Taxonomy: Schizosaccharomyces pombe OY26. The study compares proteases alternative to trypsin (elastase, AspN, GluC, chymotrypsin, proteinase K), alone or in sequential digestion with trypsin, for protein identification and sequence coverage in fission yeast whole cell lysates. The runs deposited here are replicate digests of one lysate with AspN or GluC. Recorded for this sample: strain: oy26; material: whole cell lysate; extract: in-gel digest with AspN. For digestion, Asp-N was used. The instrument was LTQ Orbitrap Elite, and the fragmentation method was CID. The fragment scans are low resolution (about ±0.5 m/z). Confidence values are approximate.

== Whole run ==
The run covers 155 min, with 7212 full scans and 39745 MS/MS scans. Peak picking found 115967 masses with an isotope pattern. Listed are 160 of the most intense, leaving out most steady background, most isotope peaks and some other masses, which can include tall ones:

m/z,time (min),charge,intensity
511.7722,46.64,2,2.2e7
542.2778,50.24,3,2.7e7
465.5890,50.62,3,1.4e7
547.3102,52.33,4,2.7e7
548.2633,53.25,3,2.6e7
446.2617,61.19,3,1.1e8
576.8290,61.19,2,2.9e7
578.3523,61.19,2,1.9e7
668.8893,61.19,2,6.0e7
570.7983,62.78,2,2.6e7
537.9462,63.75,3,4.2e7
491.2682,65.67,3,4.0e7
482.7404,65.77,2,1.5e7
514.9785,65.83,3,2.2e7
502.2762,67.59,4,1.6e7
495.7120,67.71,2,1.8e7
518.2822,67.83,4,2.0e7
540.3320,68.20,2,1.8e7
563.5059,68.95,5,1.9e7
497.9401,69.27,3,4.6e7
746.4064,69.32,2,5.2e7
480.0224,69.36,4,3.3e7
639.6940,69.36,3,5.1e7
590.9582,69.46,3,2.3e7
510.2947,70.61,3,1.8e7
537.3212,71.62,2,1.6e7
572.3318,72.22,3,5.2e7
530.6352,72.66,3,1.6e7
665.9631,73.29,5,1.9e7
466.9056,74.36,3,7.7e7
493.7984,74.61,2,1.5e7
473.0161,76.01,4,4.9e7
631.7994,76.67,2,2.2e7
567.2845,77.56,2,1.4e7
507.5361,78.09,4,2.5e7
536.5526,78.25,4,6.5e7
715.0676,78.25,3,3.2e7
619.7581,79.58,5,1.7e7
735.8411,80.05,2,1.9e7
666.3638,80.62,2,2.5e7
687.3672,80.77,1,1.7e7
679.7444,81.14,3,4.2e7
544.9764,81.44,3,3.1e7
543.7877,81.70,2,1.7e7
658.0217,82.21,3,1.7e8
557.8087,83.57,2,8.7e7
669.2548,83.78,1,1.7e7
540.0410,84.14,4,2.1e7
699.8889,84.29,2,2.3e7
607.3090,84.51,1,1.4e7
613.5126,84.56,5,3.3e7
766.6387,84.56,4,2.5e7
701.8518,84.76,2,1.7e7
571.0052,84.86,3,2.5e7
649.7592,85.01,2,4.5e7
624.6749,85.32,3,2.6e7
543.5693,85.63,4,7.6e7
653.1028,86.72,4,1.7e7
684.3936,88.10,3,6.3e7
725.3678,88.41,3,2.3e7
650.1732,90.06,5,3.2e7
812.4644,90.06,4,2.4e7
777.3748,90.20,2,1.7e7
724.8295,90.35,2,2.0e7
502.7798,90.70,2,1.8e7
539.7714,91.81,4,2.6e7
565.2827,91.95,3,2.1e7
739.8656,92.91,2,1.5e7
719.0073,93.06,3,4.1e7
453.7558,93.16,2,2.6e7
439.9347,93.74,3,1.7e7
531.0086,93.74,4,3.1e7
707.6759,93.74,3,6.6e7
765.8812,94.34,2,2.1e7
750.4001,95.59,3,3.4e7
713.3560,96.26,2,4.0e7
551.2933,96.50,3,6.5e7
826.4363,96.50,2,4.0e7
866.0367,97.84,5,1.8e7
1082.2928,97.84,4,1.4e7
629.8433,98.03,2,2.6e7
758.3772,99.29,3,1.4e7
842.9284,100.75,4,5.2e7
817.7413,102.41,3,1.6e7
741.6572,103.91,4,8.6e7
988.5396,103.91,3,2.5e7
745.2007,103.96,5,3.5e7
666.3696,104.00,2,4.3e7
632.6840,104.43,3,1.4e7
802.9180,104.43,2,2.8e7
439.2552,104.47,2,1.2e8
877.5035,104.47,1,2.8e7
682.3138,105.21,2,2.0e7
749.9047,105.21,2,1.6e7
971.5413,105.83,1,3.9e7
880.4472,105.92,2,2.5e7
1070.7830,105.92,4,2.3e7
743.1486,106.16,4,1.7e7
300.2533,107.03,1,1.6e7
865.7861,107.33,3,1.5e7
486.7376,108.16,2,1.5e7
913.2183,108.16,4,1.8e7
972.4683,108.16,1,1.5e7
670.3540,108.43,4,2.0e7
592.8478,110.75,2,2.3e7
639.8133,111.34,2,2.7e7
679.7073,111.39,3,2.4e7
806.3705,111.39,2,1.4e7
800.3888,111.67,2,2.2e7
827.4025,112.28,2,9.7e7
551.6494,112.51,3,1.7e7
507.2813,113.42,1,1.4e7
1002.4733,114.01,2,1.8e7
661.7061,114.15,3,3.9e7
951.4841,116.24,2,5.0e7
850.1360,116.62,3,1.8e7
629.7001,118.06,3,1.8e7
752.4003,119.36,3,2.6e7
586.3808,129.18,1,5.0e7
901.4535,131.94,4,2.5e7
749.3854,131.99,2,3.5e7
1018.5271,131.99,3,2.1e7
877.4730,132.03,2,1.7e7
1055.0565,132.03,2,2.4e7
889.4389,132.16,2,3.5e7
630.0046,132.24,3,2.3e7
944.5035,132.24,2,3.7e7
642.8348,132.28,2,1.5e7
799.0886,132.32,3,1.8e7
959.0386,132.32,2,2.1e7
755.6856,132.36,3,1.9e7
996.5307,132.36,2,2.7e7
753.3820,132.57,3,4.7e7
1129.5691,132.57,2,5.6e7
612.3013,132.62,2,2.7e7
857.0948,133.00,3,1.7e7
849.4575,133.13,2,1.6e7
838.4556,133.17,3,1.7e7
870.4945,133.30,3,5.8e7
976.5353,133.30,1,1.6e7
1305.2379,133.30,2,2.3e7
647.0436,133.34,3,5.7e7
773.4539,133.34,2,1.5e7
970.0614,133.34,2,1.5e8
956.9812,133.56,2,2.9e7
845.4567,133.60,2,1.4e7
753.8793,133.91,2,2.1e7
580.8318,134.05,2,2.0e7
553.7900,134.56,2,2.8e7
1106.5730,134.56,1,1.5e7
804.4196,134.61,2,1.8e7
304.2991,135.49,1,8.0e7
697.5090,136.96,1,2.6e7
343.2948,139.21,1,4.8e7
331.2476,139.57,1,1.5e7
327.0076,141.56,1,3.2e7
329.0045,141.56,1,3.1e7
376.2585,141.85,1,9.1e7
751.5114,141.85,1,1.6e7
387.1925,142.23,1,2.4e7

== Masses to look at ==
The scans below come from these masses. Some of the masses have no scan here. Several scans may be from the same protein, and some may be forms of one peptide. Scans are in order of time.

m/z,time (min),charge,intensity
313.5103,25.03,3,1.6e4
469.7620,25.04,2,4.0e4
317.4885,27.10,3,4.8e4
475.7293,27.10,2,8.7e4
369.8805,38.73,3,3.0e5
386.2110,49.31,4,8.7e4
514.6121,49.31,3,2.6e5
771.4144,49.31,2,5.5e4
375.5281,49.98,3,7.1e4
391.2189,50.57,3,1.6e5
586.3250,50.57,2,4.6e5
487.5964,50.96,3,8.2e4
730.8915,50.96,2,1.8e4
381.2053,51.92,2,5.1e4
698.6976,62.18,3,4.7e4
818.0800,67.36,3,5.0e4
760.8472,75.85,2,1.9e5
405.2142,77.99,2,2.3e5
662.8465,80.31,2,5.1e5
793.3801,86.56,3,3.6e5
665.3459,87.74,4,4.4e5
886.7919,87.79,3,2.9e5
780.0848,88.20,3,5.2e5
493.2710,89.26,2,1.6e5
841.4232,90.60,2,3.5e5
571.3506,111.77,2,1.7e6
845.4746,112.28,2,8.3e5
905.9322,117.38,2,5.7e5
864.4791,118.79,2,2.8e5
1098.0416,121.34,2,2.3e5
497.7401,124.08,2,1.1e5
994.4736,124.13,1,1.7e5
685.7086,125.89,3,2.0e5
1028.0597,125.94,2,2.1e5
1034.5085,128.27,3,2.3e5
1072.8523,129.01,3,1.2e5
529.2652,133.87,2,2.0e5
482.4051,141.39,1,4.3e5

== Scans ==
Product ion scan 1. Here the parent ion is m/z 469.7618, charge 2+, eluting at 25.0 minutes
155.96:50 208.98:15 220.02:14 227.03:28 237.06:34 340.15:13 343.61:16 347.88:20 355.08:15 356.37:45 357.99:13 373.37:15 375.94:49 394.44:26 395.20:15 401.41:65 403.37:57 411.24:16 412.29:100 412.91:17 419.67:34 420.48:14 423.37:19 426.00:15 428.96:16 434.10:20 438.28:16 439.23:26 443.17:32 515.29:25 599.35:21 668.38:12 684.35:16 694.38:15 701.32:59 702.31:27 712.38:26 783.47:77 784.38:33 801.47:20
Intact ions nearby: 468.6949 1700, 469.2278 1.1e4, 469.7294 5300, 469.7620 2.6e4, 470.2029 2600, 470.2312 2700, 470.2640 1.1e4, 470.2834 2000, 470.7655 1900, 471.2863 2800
Best candidate: DRAQKIAH - 0.98
Ion assignments:
m/z 155.96: y1
m/z 227.03: y2
m/z 340.15: y3
m/z 412.29: y7^2
m/z 599.35: b5
m/z 712.38: b6
m/z 783.47: b7
m/z 208.98: y2-H2O
m/z 694.38: b6-H2O
m/z 784.38: b7 iso1

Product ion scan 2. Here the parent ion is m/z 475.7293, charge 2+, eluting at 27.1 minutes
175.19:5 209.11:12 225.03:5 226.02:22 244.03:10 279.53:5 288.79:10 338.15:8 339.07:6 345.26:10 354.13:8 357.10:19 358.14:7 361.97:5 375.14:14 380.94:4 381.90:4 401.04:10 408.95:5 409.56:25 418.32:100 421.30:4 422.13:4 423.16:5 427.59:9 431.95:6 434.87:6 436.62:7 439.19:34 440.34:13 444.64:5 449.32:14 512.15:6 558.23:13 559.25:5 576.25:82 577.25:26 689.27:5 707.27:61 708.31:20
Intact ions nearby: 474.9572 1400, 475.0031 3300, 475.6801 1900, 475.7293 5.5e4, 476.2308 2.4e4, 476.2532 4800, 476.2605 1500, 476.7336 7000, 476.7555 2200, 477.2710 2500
Best candidate: DKMHTYR - 0.99
Ion assignments:
m/z 175.19: y1
m/z 338.15: y2
m/z 439.19: y3
m/z 576.25: y4
m/z 288.79: y4^2
m/z 707.27: y5
m/z 354.13: y5^2
m/z 418.32: y6^2
m/z 244.03: b2
m/z 375.14: b3
m/z 512.15: b4
m/z 422.13: y3-NH3
m/z 558.23: y4-H2O
m/z 689.27: y5-H2O
m/z 345.26: y5-H2O^2
m/z 226.02: b2-H2O
m/z 357.10: b3-H2O
m/z 440.34: y3 iso1
m/z 577.25: y4 iso1
m/z 708.31: y5 iso1

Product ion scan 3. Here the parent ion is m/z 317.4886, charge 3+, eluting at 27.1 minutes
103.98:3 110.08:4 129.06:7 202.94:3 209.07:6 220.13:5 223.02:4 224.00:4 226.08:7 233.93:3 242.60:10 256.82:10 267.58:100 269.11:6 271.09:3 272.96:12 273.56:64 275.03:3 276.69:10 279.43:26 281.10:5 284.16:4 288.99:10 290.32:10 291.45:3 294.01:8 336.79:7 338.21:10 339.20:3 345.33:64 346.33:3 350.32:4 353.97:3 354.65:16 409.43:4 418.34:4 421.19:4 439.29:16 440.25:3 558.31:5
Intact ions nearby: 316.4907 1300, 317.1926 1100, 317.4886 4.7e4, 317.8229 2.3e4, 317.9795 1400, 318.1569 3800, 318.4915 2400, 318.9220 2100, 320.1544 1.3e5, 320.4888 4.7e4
The same neutral mass as scan 2, at another charge and at about the same time. Shared peaks include that scan's y2, y3, y4^2 and y6^2.
Best candidate: DKMHTYR - 0.99
Ion assignments:
m/z 338.21: y2
m/z 439.29: y3
m/z 288.99: y4^2
m/z 354.65: y5^2
m/z 418.34: y6^2
m/z 279.43: y6^3
m/z 256.82: b4^2
m/z 421.19: y3-H2O
m/z 345.33: y5-H2O^2
m/z 226.08: b2-H2O
m/z 103.98: imm M
m/z 110.08: imm H
m/z 440.25: y3 iso1

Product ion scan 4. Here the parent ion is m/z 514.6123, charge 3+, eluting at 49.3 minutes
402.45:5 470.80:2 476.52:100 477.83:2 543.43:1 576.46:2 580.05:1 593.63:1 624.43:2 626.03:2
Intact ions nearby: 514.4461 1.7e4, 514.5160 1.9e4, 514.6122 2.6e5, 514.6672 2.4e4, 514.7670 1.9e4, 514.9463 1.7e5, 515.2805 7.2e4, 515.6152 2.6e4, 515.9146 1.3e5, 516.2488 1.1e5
Best candidate: DPRQIEVKQRLC(+57.02) - 0.90
Ion assignments:
m/z 402.45: y6^2
m/z 476.52: y11^3

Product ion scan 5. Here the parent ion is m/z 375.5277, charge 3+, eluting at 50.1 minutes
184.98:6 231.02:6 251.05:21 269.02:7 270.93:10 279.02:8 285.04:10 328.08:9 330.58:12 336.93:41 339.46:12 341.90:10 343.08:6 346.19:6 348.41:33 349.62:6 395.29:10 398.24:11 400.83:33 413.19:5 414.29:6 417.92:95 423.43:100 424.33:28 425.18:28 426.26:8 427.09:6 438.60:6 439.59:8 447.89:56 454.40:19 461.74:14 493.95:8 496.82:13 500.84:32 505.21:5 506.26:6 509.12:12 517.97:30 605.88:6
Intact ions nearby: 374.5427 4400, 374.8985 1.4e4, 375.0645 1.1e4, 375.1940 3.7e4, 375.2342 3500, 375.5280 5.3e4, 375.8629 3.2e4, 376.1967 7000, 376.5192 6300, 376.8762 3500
Best candidate: DDVRTLSYR - 0.80
Ion assignments:
m/z 425.18: y3
m/z 398.24: y6^2
m/z 447.89: y7^2
m/z 505.21: y8^2
m/z 231.02: b2
m/z 341.90: b6-H2O^2
m/z 426.26: y3 iso1

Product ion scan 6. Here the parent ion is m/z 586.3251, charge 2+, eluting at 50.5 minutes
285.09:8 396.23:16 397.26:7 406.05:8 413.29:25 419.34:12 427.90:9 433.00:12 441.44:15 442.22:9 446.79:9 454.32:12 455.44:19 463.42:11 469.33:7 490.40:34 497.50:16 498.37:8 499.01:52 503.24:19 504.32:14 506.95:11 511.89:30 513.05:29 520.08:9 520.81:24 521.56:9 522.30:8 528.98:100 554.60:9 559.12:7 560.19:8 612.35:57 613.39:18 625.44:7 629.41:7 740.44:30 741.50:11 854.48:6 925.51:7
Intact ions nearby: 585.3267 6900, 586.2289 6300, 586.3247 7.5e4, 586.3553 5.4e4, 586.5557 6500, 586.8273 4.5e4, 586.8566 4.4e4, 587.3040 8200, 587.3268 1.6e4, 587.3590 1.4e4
Best candidate: DGLRAVKNAVE - 0.99
Ion assignments:
m/z 560.19: y5
m/z 528.98: y10^2
m/z 612.35: b6
m/z 740.44: b7
m/z 854.48: b8
m/z 427.90: b8^2
m/z 925.51: b9
m/z 463.42: b9^2
m/z 613.39: b6 iso1
m/z 741.50: b7 iso1

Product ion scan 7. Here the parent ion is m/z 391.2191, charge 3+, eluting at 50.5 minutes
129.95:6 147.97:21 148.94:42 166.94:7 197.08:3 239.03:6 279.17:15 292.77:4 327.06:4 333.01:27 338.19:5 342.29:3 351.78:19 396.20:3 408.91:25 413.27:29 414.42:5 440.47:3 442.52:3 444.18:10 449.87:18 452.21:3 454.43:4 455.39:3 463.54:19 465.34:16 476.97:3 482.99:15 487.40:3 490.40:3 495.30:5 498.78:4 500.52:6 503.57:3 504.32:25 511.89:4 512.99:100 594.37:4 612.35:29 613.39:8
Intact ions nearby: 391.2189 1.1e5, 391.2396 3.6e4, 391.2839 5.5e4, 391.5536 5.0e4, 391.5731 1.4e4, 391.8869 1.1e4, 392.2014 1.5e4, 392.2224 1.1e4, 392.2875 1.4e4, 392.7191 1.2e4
Best candidate: DGLRAVKNAVE - 0.99
Ion assignments:
m/z 147.97: y1
m/z 444.18: y8^2
m/z 612.35: b6
m/z 463.54: b9^2
m/z 512.99: b10^2
m/z 129.95: y1-H2O
m/z 613.39: b6 iso1

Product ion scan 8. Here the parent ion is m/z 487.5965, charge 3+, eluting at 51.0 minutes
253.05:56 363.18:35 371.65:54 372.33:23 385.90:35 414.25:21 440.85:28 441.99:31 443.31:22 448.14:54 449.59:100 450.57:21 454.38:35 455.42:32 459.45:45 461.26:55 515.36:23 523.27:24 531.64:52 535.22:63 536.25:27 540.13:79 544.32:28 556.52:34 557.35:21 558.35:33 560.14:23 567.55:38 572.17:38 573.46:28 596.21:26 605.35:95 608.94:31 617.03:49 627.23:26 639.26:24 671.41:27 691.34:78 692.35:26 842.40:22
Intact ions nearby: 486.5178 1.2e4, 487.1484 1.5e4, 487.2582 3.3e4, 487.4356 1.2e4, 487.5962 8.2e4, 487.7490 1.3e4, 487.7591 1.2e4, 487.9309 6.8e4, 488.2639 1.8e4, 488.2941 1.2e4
Best candidate: DHYKILGVSKEAT - 0.99
Ion assignments:
m/z 448.14: y4
m/z 535.22: y5
m/z 691.34: y7
m/z 459.45: y9^2
m/z 523.27: y10^2
m/z 605.35: y11^2
m/z 253.05: b2
m/z 544.32: b4
m/z 385.90: b6^2
m/z 414.25: b7^2
m/z 671.41: b12^2
m/z 639.26: b5-H2O
m/z 536.25: y5 iso1
m/z 692.35: y7 iso1

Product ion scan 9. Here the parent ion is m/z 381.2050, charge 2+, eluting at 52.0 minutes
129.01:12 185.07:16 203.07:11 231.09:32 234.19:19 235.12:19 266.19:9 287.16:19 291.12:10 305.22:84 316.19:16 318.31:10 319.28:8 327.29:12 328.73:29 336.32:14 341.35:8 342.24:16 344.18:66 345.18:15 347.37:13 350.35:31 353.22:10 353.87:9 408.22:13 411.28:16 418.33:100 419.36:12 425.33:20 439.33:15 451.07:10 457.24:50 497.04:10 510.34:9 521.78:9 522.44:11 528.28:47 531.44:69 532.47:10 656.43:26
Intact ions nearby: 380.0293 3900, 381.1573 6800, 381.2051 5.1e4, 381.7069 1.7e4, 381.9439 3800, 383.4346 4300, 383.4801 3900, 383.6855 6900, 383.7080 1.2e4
Best candidate: DDLLAKS - 0.99
Ion assignments:
m/z 234.19: y2
m/z 305.22: y3
m/z 418.33: y4
m/z 531.44: y5
m/z 266.19: y5^2
m/z 231.09: b2
m/z 344.18: b3
m/z 457.24: b4
m/z 528.28: b5
m/z 656.43: b6
m/z 287.16: y3-H2O
m/z 439.33: b4-H2O
m/z 510.34: b5-H2O
m/z 203.07: a2
m/z 316.19: a3
m/z 419.36: y4 iso1
m/z 532.47: y5 iso1

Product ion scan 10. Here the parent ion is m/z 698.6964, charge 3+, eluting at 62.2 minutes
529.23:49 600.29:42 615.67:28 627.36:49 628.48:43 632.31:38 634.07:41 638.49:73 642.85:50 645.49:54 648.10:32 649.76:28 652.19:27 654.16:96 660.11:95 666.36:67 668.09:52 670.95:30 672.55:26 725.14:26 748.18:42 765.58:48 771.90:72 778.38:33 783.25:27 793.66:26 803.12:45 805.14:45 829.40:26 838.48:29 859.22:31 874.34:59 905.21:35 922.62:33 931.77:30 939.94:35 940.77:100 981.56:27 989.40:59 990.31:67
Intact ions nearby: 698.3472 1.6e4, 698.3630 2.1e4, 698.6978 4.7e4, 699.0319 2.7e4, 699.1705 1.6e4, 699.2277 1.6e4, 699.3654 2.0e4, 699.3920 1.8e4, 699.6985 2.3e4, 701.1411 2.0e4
Best candidate: DVAAC(+57.02)TARGIQVSHVPKAVD - 0.90
Ion assignments:
m/z 529.23: y5
m/z 765.58: y7
m/z 905.21: y17^2
m/z 940.77: y18^2
m/z 990.31: y19^2
m/z 783.25: b15^2
m/z 931.77: b18^2
m/z 725.14: b14-H2O^2

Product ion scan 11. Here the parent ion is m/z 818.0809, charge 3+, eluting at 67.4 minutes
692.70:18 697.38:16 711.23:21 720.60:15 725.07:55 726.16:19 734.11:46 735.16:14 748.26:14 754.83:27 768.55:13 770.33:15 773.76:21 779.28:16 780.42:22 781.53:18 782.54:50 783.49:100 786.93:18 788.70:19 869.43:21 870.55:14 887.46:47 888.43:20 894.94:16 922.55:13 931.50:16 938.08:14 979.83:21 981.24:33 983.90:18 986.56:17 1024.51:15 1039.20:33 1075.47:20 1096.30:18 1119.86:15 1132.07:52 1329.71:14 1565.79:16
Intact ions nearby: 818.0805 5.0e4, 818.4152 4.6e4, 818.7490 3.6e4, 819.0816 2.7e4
Against scan 10, this peptide measures about 358.15 Da heavier. Shared peaks include scan 10's b15^2 and b18^2. Shifted by that mass, divided by the ion's charge: scan 10's y5 to 887.46 (y9 here), y18^2 to 1119.86 (y22^2 here).
Best candidate: DVAAC(+57.02)TARGIQVSHVPKAVDDATA - 0.90
Ion assignments:
m/z 887.46: y9
m/z 986.56: y10
m/z 1119.86: y22^2
m/z 1329.71: b13
m/z 734.11: b14^2
m/z 1565.79: b15
m/z 783.49: b15^2
m/z 931.50: b18^2
m/z 981.24: b19^2
m/z 1096.30: b21^2
m/z 754.83: b22^3
m/z 788.70: b23^3
m/z 869.43: y9-H2O
m/z 725.07: b14-H2O^2
m/z 922.55: b18-H2O^2
m/z 870.55: y9-H2O iso1
m/z 888.43: y9 iso1

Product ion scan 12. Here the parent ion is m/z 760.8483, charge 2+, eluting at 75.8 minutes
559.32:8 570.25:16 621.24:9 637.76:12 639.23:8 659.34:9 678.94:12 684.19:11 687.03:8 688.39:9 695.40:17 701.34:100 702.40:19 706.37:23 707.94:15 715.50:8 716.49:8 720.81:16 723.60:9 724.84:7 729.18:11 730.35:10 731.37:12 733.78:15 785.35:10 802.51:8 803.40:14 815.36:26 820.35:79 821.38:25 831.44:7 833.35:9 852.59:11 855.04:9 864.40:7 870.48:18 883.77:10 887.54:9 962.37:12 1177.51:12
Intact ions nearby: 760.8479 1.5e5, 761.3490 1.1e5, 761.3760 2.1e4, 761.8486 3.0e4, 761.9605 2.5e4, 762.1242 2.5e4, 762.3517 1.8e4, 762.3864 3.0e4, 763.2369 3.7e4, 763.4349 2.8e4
Best candidate: DEVSKFNPNNEDL - 0.99
Ion assignments:
m/z 701.34: y6
m/z 815.36: y7
m/z 962.37: y8
m/z 1177.51: y10
m/z 559.32: b5
m/z 706.37: b6
m/z 820.35: b7
m/z 688.39: b6-H2O
m/z 803.40: b7-NH3
m/z 702.40: y6 iso1
m/z 821.38: b7 iso1

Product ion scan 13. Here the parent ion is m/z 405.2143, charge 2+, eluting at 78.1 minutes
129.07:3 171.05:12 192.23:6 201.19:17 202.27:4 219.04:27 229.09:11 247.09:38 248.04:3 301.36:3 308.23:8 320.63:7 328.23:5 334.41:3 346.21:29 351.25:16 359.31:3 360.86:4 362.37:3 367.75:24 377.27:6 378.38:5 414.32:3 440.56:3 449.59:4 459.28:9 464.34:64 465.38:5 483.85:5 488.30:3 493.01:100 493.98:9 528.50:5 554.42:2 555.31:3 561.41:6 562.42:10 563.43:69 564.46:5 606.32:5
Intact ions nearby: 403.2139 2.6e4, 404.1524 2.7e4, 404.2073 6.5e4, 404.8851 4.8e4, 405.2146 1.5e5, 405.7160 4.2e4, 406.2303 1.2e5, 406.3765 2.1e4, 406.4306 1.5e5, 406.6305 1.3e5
Best candidate: DMVIFKG - 0.99
Ion assignments:
m/z 351.25: y3
m/z 464.34: y4
m/z 563.43: y5
m/z 247.09: b2
m/z 346.21: b3
m/z 459.28: b4
m/z 606.32: b5
m/z 367.75: b6^2
m/z 229.09: b2-H2O
m/z 328.23: b3-H2O
m/z 219.04: a2
m/z 465.38: y4 iso1
m/z 564.46: y5 iso1

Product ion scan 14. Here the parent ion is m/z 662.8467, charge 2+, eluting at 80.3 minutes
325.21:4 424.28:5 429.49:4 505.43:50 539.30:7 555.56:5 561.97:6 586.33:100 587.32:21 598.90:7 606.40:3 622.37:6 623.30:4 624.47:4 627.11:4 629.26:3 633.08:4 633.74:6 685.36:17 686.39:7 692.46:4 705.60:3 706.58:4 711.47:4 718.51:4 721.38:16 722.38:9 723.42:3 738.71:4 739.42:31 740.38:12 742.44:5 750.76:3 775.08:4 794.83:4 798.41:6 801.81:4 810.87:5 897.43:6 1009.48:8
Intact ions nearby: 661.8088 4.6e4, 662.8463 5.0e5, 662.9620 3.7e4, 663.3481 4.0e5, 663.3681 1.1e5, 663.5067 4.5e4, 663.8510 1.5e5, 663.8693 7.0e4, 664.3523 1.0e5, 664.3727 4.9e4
Best candidate: DSLPNLVPEQRG - 0.90
Ion assignments:
m/z 586.33: y5
m/z 685.36: y6
m/z 798.41: y7
m/z 1009.48: y9
m/z 505.43: y9^2
m/z 739.42: b7
m/z 622.37: b6-H2O
m/z 721.38: b7-H2O
m/z 587.32: y5 iso1
m/z 686.39: y6 iso1
m/z 740.38: b7 iso1

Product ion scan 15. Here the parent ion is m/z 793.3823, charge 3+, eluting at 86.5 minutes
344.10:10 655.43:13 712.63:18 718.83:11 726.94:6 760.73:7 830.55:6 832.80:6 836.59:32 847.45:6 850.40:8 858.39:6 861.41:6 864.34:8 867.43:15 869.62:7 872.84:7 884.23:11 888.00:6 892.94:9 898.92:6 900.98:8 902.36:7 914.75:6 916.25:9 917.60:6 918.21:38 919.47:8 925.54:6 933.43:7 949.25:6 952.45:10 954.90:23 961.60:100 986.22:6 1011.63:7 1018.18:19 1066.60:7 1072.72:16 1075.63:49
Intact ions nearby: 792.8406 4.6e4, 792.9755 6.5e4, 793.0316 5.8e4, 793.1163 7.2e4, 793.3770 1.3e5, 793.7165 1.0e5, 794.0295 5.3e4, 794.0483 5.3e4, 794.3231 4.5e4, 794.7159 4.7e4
Best candidate: DIDISYTFNPREPNREPVSE - 0.90
Ion assignments:
m/z 830.55: y7
m/z 655.43: y11^2
m/z 712.63: y12^2
m/z 836.59: y14^2
m/z 918.21: y15^2
m/z 961.60: y16^2
m/z 1018.18: y17^2
m/z 1075.63: y18^2
m/z 344.10: b3
m/z 1072.72: b18^2
m/z 952.45: y16-H2O^2
m/z 1066.60: y18-H2O^2
m/z 900.98: b15-H2O^2

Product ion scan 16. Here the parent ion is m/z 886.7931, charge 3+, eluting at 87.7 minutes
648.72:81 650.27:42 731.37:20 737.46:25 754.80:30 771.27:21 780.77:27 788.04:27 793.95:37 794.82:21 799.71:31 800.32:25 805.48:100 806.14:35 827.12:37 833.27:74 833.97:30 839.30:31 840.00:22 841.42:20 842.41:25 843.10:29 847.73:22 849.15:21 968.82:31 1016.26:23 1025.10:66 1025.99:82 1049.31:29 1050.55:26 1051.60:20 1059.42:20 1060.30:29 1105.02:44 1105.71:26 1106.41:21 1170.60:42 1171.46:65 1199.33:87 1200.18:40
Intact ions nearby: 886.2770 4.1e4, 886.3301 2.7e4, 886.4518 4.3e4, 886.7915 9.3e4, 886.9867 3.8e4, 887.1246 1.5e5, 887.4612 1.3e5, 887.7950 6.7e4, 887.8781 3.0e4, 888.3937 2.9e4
Best candidate: DLRNKELSITKPLTPDNIC(+57.02)MGVGS - 0.90
Ion assignments:
m/z 1049.31: y10
m/z 754.80: b13^2
m/z 805.48: b14^2
m/z 968.82: b17^2
m/z 1025.10: b18^2
m/z 1105.02: b19^2
m/z 1199.33: b21^2
m/z 1016.26: b18-H2O^2 or y19^2
m/z 1170.60: b10 or b20^2

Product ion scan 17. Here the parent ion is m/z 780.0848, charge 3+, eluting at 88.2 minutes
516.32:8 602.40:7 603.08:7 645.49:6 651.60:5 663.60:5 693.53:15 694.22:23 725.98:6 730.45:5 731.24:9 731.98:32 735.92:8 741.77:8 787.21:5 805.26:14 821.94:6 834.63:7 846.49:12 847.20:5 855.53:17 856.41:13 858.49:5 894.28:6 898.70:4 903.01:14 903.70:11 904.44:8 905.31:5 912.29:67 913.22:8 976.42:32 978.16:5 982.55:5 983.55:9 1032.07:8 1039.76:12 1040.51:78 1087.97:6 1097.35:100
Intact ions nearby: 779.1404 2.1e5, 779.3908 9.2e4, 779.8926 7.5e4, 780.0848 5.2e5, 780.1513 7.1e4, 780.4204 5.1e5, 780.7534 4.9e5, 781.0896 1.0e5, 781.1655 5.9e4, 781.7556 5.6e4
Best candidate: DPKSATILIHGPNTYTIQQIQ - 0.90
Ion assignments:
m/z 516.32: y4
m/z 730.45: y6
m/z 741.77: y20^3
m/z 805.26: b15^2
m/z 855.53: b16^2
m/z 912.29: b17^2
m/z 976.42: b18^2
m/z 1040.51: b19^2
m/z 846.49: b16-H2O^2
m/z 903.01: b17-H2O^2

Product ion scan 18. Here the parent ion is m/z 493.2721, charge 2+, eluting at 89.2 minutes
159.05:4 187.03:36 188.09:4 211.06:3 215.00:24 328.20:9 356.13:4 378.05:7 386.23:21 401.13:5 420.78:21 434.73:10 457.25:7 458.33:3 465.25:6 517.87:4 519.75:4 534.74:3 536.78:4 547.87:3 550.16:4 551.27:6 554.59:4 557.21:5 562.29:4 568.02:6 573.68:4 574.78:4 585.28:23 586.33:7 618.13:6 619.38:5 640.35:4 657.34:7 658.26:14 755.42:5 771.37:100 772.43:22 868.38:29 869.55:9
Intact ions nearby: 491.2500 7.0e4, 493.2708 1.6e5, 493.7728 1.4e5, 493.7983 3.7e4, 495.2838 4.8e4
Best candidate: DVWKEPLV - 0.99
Ion assignments:
m/z 328.20: y3
m/z 457.25: y4
m/z 585.28: y5
m/z 771.37: y6
m/z 386.23: y6^2
m/z 215.00: b2
m/z 401.13: b3
m/z 658.26: b5
m/z 755.42: b6
m/z 868.38: b7
m/z 434.73: b7^2
m/z 640.35: b5-H2O
m/z 187.03: a2
m/z 159.05: imm W
m/z 586.33: y5 iso1
m/z 772.43: y6 iso1
m/z 869.55: b7 iso1

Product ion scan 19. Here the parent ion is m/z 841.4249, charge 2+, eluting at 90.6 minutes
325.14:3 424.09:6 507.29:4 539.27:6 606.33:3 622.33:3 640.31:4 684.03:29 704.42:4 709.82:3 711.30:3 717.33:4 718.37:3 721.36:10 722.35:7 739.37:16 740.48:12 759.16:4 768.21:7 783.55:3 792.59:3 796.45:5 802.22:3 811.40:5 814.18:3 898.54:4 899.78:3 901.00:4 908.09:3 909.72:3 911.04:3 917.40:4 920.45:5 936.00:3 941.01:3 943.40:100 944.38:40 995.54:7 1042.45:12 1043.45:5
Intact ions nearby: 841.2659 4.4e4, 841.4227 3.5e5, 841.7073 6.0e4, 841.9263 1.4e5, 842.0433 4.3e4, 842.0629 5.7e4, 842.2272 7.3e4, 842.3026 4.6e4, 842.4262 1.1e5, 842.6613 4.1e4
Against scan 14, the neutral mass is about 357.16 Da heavier. Shared peaks include that scan's b7. Moved by the same mass, divided by the ion's charge: scan 14's y5 to 943.40 (y8 here), y6 to 1042.45 (y9 here), y9^2 to 684.03 (y12^2 here).
Best candidate: DSLPNLVPEQRGDIE - 0.99
Ion assignments:
m/z 717.33: y6
m/z 943.40: y8
m/z 1042.45: y9
m/z 684.03: y12^2
m/z 640.31: b6
m/z 739.37: b7
m/z 622.33: b6-H2O
m/z 721.36: b7-H2O
m/z 944.38: y8 iso1
m/z 1043.45: y9 iso1

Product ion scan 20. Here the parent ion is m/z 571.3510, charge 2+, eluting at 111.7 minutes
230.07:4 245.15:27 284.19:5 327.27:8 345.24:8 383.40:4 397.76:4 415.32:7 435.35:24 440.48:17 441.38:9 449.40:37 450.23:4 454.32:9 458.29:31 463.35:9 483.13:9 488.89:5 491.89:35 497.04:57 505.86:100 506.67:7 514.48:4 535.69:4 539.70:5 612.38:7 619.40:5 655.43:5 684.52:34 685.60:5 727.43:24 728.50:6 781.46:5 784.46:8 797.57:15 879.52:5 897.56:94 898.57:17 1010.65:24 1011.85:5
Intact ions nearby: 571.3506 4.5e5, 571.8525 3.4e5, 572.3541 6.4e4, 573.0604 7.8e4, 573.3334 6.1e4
Best candidate: DTQLIRGLLL - 0.99
Ion assignments:
m/z 245.15: y2
m/z 415.32: y4
m/z 684.52: y6
m/z 797.57: y7
m/z 463.35: y8^2
m/z 345.24: b3
m/z 458.29: b4
m/z 727.43: b6
m/z 784.46: b7
m/z 897.56: b8
m/z 449.40: b8^2
m/z 1010.65: b9
m/z 505.86: b9^2
m/z 327.27: b3-H2O
m/z 879.52: b8-H2O
m/z 685.60: y6 iso1
m/z 728.50: b6 iso1
m/z 898.57: b8 iso1

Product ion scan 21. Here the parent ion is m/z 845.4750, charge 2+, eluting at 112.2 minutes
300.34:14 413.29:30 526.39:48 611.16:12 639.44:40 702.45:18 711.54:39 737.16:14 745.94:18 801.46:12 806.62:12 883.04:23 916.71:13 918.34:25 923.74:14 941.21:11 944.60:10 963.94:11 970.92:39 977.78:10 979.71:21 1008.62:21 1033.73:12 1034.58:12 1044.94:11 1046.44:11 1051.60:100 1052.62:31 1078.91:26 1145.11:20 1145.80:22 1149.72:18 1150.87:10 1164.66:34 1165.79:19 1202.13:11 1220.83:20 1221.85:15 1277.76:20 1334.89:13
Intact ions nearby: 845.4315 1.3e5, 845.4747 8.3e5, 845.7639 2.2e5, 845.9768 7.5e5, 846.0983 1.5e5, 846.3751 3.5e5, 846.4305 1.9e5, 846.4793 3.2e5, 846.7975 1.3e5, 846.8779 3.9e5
Best candidate: DALLIIPKTLAANSSY - 0.99
Ion assignments:
m/z 1051.60: y10
m/z 1164.66: y11
m/z 1277.76: y12
m/z 300.34: b3
m/z 413.29: b4
m/z 526.39: b5
m/z 639.44: b6
m/z 1149.72: b11
m/z 1220.83: b12
m/z 611.16: b12^2
m/z 1334.89: b13
m/z 711.54: b14^2
m/z 1034.58: y10-NH3
m/z 1052.62: y10 iso1
m/z 1150.87: b11 iso1
m/z 1165.79: y11 iso1
m/z 1221.85: b12 iso1

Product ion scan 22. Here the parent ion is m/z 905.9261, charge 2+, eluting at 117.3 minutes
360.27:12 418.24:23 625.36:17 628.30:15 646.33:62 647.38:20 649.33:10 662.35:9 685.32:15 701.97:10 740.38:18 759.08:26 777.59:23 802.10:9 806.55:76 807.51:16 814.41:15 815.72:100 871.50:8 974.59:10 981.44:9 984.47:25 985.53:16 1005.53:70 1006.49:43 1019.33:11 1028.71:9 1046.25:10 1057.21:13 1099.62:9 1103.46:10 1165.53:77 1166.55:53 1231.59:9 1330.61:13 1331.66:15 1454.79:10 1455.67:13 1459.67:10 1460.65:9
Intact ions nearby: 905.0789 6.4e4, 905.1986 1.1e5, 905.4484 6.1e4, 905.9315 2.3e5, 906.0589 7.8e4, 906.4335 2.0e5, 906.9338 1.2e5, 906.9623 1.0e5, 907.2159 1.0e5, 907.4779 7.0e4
Best candidate: DLKTGMPFDPEVEGIY - 0.90
Ion assignments:
m/z 1165.53: y10
m/z 1454.79: y13
m/z 646.33: b6
m/z 1005.53: b9
m/z 1231.59: b11
m/z 1330.61: b12
m/z 1459.67: b13
m/z 759.08: b14^2
m/z 815.72: b15^2
m/z 628.30: b6-H2O
m/z 806.55: y7 or b15-H2O^2
m/z 647.38: b6 iso1
m/z 1006.49: b9 iso1
m/z 1166.55: y10 iso1
m/z 1460.65: b13 iso1

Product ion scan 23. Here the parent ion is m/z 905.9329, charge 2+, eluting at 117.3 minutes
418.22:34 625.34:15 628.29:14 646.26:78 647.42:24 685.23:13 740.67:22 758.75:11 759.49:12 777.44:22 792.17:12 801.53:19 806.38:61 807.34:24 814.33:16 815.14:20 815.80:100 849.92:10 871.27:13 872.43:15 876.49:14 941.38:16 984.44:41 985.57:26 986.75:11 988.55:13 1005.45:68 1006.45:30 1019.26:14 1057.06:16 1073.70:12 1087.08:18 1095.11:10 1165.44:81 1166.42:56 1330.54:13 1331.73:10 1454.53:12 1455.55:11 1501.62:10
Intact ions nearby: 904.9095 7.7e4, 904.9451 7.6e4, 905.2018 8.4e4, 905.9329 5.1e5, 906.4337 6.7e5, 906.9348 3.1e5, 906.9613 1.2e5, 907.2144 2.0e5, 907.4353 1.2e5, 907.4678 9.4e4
The same precursor as scan 22 and at about the same time. Recurring here: scan 22's b6, b9, b12, b15^2, y10 and y13.
Best candidate: DLKTGMPFDPEVEGIY - 0.90
Ion assignments:
m/z 806.38: y7
m/z 1165.44: y10
m/z 1454.53: y13
m/z 792.17: y14^2
m/z 646.26: b6
m/z 1005.45: b9
m/z 1330.54: b12
m/z 815.80: b15^2
m/z 628.29: b6-H2O
m/z 872.43: b8-H2O
m/z 988.55: b9-NH3
m/z 647.42: b6 iso1
m/z 807.34: y7 iso1
m/z 1006.45: b9 iso1
m/z 1166.42: y10 iso1
m/z 1331.73: b12 iso1
m/z 1455.55: y13 iso1

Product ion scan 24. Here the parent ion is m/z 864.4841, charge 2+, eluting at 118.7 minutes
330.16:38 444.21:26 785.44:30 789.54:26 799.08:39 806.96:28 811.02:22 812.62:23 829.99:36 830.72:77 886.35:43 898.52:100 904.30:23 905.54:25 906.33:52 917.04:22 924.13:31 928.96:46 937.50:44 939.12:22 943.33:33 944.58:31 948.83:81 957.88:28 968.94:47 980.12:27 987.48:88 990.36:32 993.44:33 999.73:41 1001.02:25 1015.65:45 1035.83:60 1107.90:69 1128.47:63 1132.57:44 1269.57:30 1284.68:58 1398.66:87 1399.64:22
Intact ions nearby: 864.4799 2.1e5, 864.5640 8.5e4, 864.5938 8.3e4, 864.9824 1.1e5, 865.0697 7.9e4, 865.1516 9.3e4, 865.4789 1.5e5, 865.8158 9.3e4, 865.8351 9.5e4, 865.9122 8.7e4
Best candidate: DIRISSLITEGVNPTL - 0.99
Ion assignments:
m/z 330.16: y3
m/z 444.21: y4
m/z 943.33: y9
m/z 806.96: y15^2
m/z 785.44: b7
m/z 898.52: b8
m/z 999.73: b9
m/z 1128.47: b10
m/z 1284.68: b12
m/z 1398.66: b13
m/z 799.08: b15^2
m/z 1399.64: b13 iso1

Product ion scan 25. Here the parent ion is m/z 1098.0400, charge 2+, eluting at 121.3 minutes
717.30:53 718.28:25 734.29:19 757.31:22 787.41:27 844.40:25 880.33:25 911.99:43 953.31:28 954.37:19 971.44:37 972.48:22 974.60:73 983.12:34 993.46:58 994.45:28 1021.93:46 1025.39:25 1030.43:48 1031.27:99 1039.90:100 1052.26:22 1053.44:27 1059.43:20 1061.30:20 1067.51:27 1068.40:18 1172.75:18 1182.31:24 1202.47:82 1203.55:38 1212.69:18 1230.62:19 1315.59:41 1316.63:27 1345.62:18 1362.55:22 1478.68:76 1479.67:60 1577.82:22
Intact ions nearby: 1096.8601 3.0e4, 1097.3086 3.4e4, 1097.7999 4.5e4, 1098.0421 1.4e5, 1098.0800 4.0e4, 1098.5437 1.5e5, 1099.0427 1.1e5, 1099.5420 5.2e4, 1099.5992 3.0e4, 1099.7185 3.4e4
Best candidate: DEEPFVYINPDDTSIKTIV - 0.90
Ion assignments:
m/z 1202.47: y11
m/z 1315.59: y12
m/z 1478.68: y13
m/z 1577.82: y14
m/z 717.30: b6
m/z 880.33: b7
m/z 993.46: b8
m/z 983.12: b17^2
m/z 718.28: b6 iso1
m/z 994.45: b8 iso1
m/z 1203.55: y11 iso1
m/z 1316.63: y12 iso1
m/z 1479.67: y13 iso1

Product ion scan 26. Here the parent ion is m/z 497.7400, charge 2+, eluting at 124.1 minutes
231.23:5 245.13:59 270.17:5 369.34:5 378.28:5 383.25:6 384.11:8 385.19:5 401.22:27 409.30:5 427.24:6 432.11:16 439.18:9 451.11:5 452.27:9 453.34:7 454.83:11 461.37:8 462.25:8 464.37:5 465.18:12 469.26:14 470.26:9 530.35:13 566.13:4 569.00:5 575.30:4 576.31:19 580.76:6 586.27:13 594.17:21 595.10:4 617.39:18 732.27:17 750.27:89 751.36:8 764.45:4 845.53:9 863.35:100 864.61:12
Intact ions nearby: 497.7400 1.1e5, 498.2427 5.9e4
Best candidate: DDFSEGVLL - 0.99
Ion assignments:
m/z 245.13: y2
m/z 401.22: y4
m/z 530.35: y5
m/z 617.39: y6
m/z 764.45: y7
m/z 465.18: b4
m/z 594.17: b5
m/z 750.27: b7
m/z 863.35: b8
m/z 383.25: y4-H2O
m/z 732.27: b7-H2O
m/z 566.13: a5
m/z 595.10: b5 iso1
m/z 751.36: b7 iso1

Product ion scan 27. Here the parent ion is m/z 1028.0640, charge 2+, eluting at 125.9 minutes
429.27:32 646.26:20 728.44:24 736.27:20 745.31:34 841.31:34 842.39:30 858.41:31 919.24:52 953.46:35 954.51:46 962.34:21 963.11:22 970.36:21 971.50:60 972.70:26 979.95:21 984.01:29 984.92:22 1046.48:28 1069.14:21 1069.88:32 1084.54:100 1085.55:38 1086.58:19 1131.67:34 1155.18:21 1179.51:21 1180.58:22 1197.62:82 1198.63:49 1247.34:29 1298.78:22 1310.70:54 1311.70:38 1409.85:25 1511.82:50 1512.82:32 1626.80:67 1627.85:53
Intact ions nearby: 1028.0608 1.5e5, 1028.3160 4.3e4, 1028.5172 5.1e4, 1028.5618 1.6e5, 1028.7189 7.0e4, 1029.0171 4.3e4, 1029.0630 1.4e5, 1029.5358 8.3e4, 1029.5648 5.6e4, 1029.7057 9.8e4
Best candidate: DPTANFVIINQKGIDPLSL - 0.99
Ion assignments:
m/z 429.27: y4
m/z 1084.54: y10
m/z 1197.62: y11
m/z 1310.70: y12
m/z 1409.85: y13
m/z 646.26: b6
m/z 745.31: b7
m/z 858.41: b8
m/z 971.50: b9
m/z 1511.82: b14
m/z 1626.80: b15
m/z 919.24: b17^2
m/z 1180.58: y11-NH3
m/z 841.31: b8-NH3
m/z 953.46: b9-H2O or y9-NH3
m/z 970.36: y18^2 or y9
m/z 972.70: b9 iso1
m/z 1198.63: y11 iso1
m/z 1311.70: y12 iso1
m/z 1512.82: b14 iso1
m/z 1627.85: b15 iso1

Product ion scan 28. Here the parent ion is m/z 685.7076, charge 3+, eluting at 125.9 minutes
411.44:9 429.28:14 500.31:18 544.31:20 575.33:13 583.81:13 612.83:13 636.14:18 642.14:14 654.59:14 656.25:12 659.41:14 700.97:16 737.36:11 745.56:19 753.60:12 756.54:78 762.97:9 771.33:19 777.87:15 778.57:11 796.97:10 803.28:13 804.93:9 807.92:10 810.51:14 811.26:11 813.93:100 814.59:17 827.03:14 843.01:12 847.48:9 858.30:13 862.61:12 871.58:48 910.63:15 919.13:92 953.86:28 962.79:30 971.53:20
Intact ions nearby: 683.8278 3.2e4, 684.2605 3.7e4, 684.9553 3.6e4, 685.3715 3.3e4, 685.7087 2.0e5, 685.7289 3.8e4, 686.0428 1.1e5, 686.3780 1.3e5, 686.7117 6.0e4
The same neutral mass as scan 27, in a different charge state and at about the same time. Recurring here: scan 27's b7, b8, b9, b17^2 and y4.
Best candidate: DPTANFVIINQKGIDPLSL - 0.99
Ion assignments:
m/z 429.28: y4
m/z 544.31: y5
m/z 656.25: y12^2
m/z 871.58: y16^2
m/z 745.56: b7
m/z 858.30: b8
m/z 971.53: b9
m/z 756.54: b14^2
m/z 813.93: b15^2
m/z 919.13: b17^2
m/z 962.79: b18^2
m/z 862.61: b16^2 or y16-H2O^2

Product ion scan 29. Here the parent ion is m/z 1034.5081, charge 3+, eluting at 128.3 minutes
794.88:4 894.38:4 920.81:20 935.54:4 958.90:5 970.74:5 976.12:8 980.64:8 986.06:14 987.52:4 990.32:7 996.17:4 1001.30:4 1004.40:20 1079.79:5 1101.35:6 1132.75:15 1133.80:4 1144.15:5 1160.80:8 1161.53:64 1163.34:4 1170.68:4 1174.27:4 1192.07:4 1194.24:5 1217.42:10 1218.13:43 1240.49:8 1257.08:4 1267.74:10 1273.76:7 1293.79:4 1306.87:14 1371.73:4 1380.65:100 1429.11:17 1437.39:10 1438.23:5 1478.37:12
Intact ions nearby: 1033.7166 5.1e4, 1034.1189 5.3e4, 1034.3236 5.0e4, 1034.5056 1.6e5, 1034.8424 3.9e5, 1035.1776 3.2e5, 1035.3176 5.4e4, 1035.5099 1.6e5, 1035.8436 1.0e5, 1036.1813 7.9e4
Best candidate: DLNPEVLGWAGSVYERTLGEEKYTFVE - 0.90
Ion assignments:
m/z 1004.40: y17^2
m/z 1132.75: y19^2
m/z 1161.53: y20^2
m/z 1217.42: y21^2
m/z 1380.65: y24^2
m/z 920.81: y24^3
m/z 1437.39: y25^2
m/z 1001.30: b18^2

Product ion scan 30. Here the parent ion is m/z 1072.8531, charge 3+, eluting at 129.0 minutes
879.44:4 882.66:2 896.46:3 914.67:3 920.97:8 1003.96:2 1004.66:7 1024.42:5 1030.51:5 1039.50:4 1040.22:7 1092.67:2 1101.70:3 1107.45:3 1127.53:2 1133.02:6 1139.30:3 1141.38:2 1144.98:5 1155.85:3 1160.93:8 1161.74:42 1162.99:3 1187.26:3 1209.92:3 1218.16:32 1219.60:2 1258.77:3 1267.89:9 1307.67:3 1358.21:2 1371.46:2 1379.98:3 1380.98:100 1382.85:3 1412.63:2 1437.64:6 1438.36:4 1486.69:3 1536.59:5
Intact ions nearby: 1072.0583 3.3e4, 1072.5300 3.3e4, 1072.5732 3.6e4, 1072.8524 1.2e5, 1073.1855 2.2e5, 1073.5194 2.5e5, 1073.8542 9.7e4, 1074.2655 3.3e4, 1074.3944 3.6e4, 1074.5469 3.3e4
Best candidate: DDLNPEVLGWAGSVYERTLGEEKYTFVE - 0.90
Ion assignments:
m/z 1101.70: y9
m/z 1160.93: y20^2
m/z 896.46: b8

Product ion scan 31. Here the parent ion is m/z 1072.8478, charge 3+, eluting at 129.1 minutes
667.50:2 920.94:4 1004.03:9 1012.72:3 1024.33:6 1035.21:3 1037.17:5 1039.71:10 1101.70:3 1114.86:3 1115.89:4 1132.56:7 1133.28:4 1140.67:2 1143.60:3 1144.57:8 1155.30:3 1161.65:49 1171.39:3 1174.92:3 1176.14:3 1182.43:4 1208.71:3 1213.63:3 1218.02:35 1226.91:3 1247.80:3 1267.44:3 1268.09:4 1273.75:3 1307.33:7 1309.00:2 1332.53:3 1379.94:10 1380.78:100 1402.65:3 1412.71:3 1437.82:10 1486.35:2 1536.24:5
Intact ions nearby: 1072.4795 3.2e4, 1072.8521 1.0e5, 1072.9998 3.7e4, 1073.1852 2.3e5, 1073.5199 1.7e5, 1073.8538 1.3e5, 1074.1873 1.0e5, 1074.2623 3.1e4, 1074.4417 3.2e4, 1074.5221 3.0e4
Best candidate: DDLNPEVLGWAGSVYERTLGEEKYTFVE - 0.90
Ion assignments:
m/z 1101.70: y9
m/z 1004.03: y17^2
m/z 1039.71: y18^2
m/z 1132.56: y19^2
m/z 1218.02: y21^2
m/z 1379.94: y24^2

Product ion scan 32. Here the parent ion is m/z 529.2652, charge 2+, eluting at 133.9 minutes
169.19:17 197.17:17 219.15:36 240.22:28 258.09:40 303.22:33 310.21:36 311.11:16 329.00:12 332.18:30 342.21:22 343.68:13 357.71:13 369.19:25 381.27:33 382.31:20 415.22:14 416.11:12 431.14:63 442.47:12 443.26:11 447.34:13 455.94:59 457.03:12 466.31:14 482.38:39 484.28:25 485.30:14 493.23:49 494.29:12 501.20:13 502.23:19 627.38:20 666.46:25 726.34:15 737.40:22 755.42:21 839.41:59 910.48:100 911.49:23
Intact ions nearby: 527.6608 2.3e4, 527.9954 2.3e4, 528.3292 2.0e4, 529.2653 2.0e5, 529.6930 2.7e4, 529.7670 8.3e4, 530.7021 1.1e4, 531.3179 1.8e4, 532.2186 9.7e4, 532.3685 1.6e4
Best candidate: (+42.01)-MEQVPVLAE - 0.98
Ion assignments:
m/z 219.15: y2
m/z 332.18: y3
m/z 627.38: y6
m/z 755.42: y7
m/z 303.22: b2
m/z 431.14: b3
m/z 726.34: b6
m/z 839.41: b7
m/z 910.48: b8
m/z 737.40: y7-H2O
m/z 502.23: a4
m/z 911.49: b8 iso1

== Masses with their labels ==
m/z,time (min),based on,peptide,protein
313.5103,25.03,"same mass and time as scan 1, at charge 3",DRAQKIAH,SPBC543.02c
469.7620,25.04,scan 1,DRAQKIAH,SPBC543.02c
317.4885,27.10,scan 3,DKMHTYR,his3
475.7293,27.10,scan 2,DKMHTYR,his3
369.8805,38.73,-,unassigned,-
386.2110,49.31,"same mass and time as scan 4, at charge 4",DPRQIEVKQRLC(+57.02),his3
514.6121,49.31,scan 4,DPRQIEVKQRLC(+57.02),his3
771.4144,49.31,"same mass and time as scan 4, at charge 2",DPRQIEVKQRLC(+57.02),his3
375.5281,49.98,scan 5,DDVRTLSYR (uncertain),"rmt1, if the peptide is right"
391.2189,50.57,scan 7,DGLRAVKNAVE,cct6
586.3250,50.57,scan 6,DGLRAVKNAVE,cct6
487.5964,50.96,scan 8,DHYKILGVSKEAT,SPBC543.02c
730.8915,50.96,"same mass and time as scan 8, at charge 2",DHYKILGVSKEAT,SPBC543.02c
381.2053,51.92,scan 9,DDLLAKS,SPAC2E11.10
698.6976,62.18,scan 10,DVAAC(+57.02)TARGIQVSHVPKAVD,SPAC2E11.10
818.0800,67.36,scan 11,DVAAC(+57.02)TARGIQVSHVPKAVDDATA,SPAC2E11.10
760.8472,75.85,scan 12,DEVSKFNPNNEDL,spt5
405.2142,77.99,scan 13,DMVIFKG,SPCC1393.13
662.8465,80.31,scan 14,DSLPNLVPEQRG,SPAC2E11.10
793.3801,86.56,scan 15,DIDISYTFNPREPNREPVSE,rmt1
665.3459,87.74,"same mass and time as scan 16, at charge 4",DLRNKELSITKPLTPDNIC(+57.02)MGVGS,his3
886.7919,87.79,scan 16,DLRNKELSITKPLTPDNIC(+57.02)MGVGS,his3
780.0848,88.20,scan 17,DPKSATILIHGPNTYTIQQIQ,cct6
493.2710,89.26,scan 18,DVWKEPLV,rmt1
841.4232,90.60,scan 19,DSLPNLVPEQRGDIE,SPAC2E11.10
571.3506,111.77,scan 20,DTQLIRGLLL,cct6
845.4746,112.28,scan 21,DALLIIPKTLAANSSY,cct6
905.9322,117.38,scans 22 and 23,DLKTGMPFDPEVEGIY,cct6
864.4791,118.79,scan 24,DIRISSLITEGVNPTL,spt5
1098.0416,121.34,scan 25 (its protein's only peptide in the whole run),DEEPFVYINPDDTSIKTIV,trm4b (rests on one peptide)
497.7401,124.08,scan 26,DDFSEGVLL,his3
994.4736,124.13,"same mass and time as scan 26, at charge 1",DDFSEGVLL,his3
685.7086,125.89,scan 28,DPTANFVIINQKGIDPLSL,cct6
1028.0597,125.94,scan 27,DPTANFVIINQKGIDPLSL,cct6
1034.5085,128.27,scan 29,DLNPEVLGWAGSVYERTLGEEKYTFVE,cct6
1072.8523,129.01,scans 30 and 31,DDLNPEVLGWAGSVYERTLGEEKYTFVE,cct6
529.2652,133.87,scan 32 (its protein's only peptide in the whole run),(+42.01)-MEQVPVLAE,SPAC227.05 (rests on one peptide)
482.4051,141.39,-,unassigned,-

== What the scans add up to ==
- Scans 1 and 8: 2 peptides of DnaJ homolog subfamily C member 7 homolog (SPBC543.02c, Q9HGM9). These scans cover residues 160-167 and 349-361 of its 476 residues.
- Scans 2, 3, 4, 16 and 26: 4 peptides of Histidinol-phosphate aminotransferase (his3, P36605). These scans cover residues 23-31, 54-89 and 272-278 of its 384 residues.
- Scans 6, 7, 17, 20, 21, 22, 23, 27, 28, 29, 30 and 31: 8 peptides of T-complex protein 1 subunit zeta (cct6, O94515). These scans cover residues 201-210, 283-301, 336-363, 367-387, 392-402, 443-458 and 480-495 of its 535 residues.
- Scans 9, 10, 11, 14 and 19: 5 peptides of Putative 2-hydroxyacid dehydrogenase UNK4.10 (SPAC2E11.10, O14075). These scans cover residues 95-118, 204-210 and 320-334 of its 334 residues.
- Scans 12 and 24: 2 peptides of Transcription elongation factor spt5 (spt5, O13936). These scans cover residues 428-456 of its 990 residues.
- Scans 15 and 18: 2 peptides of Protein arginine N-methyltransferase 1 (rmt1, Q9URX7). These scans cover residues 196-203 and 314-333 of its 340 residues. Scan 5 may belong here too.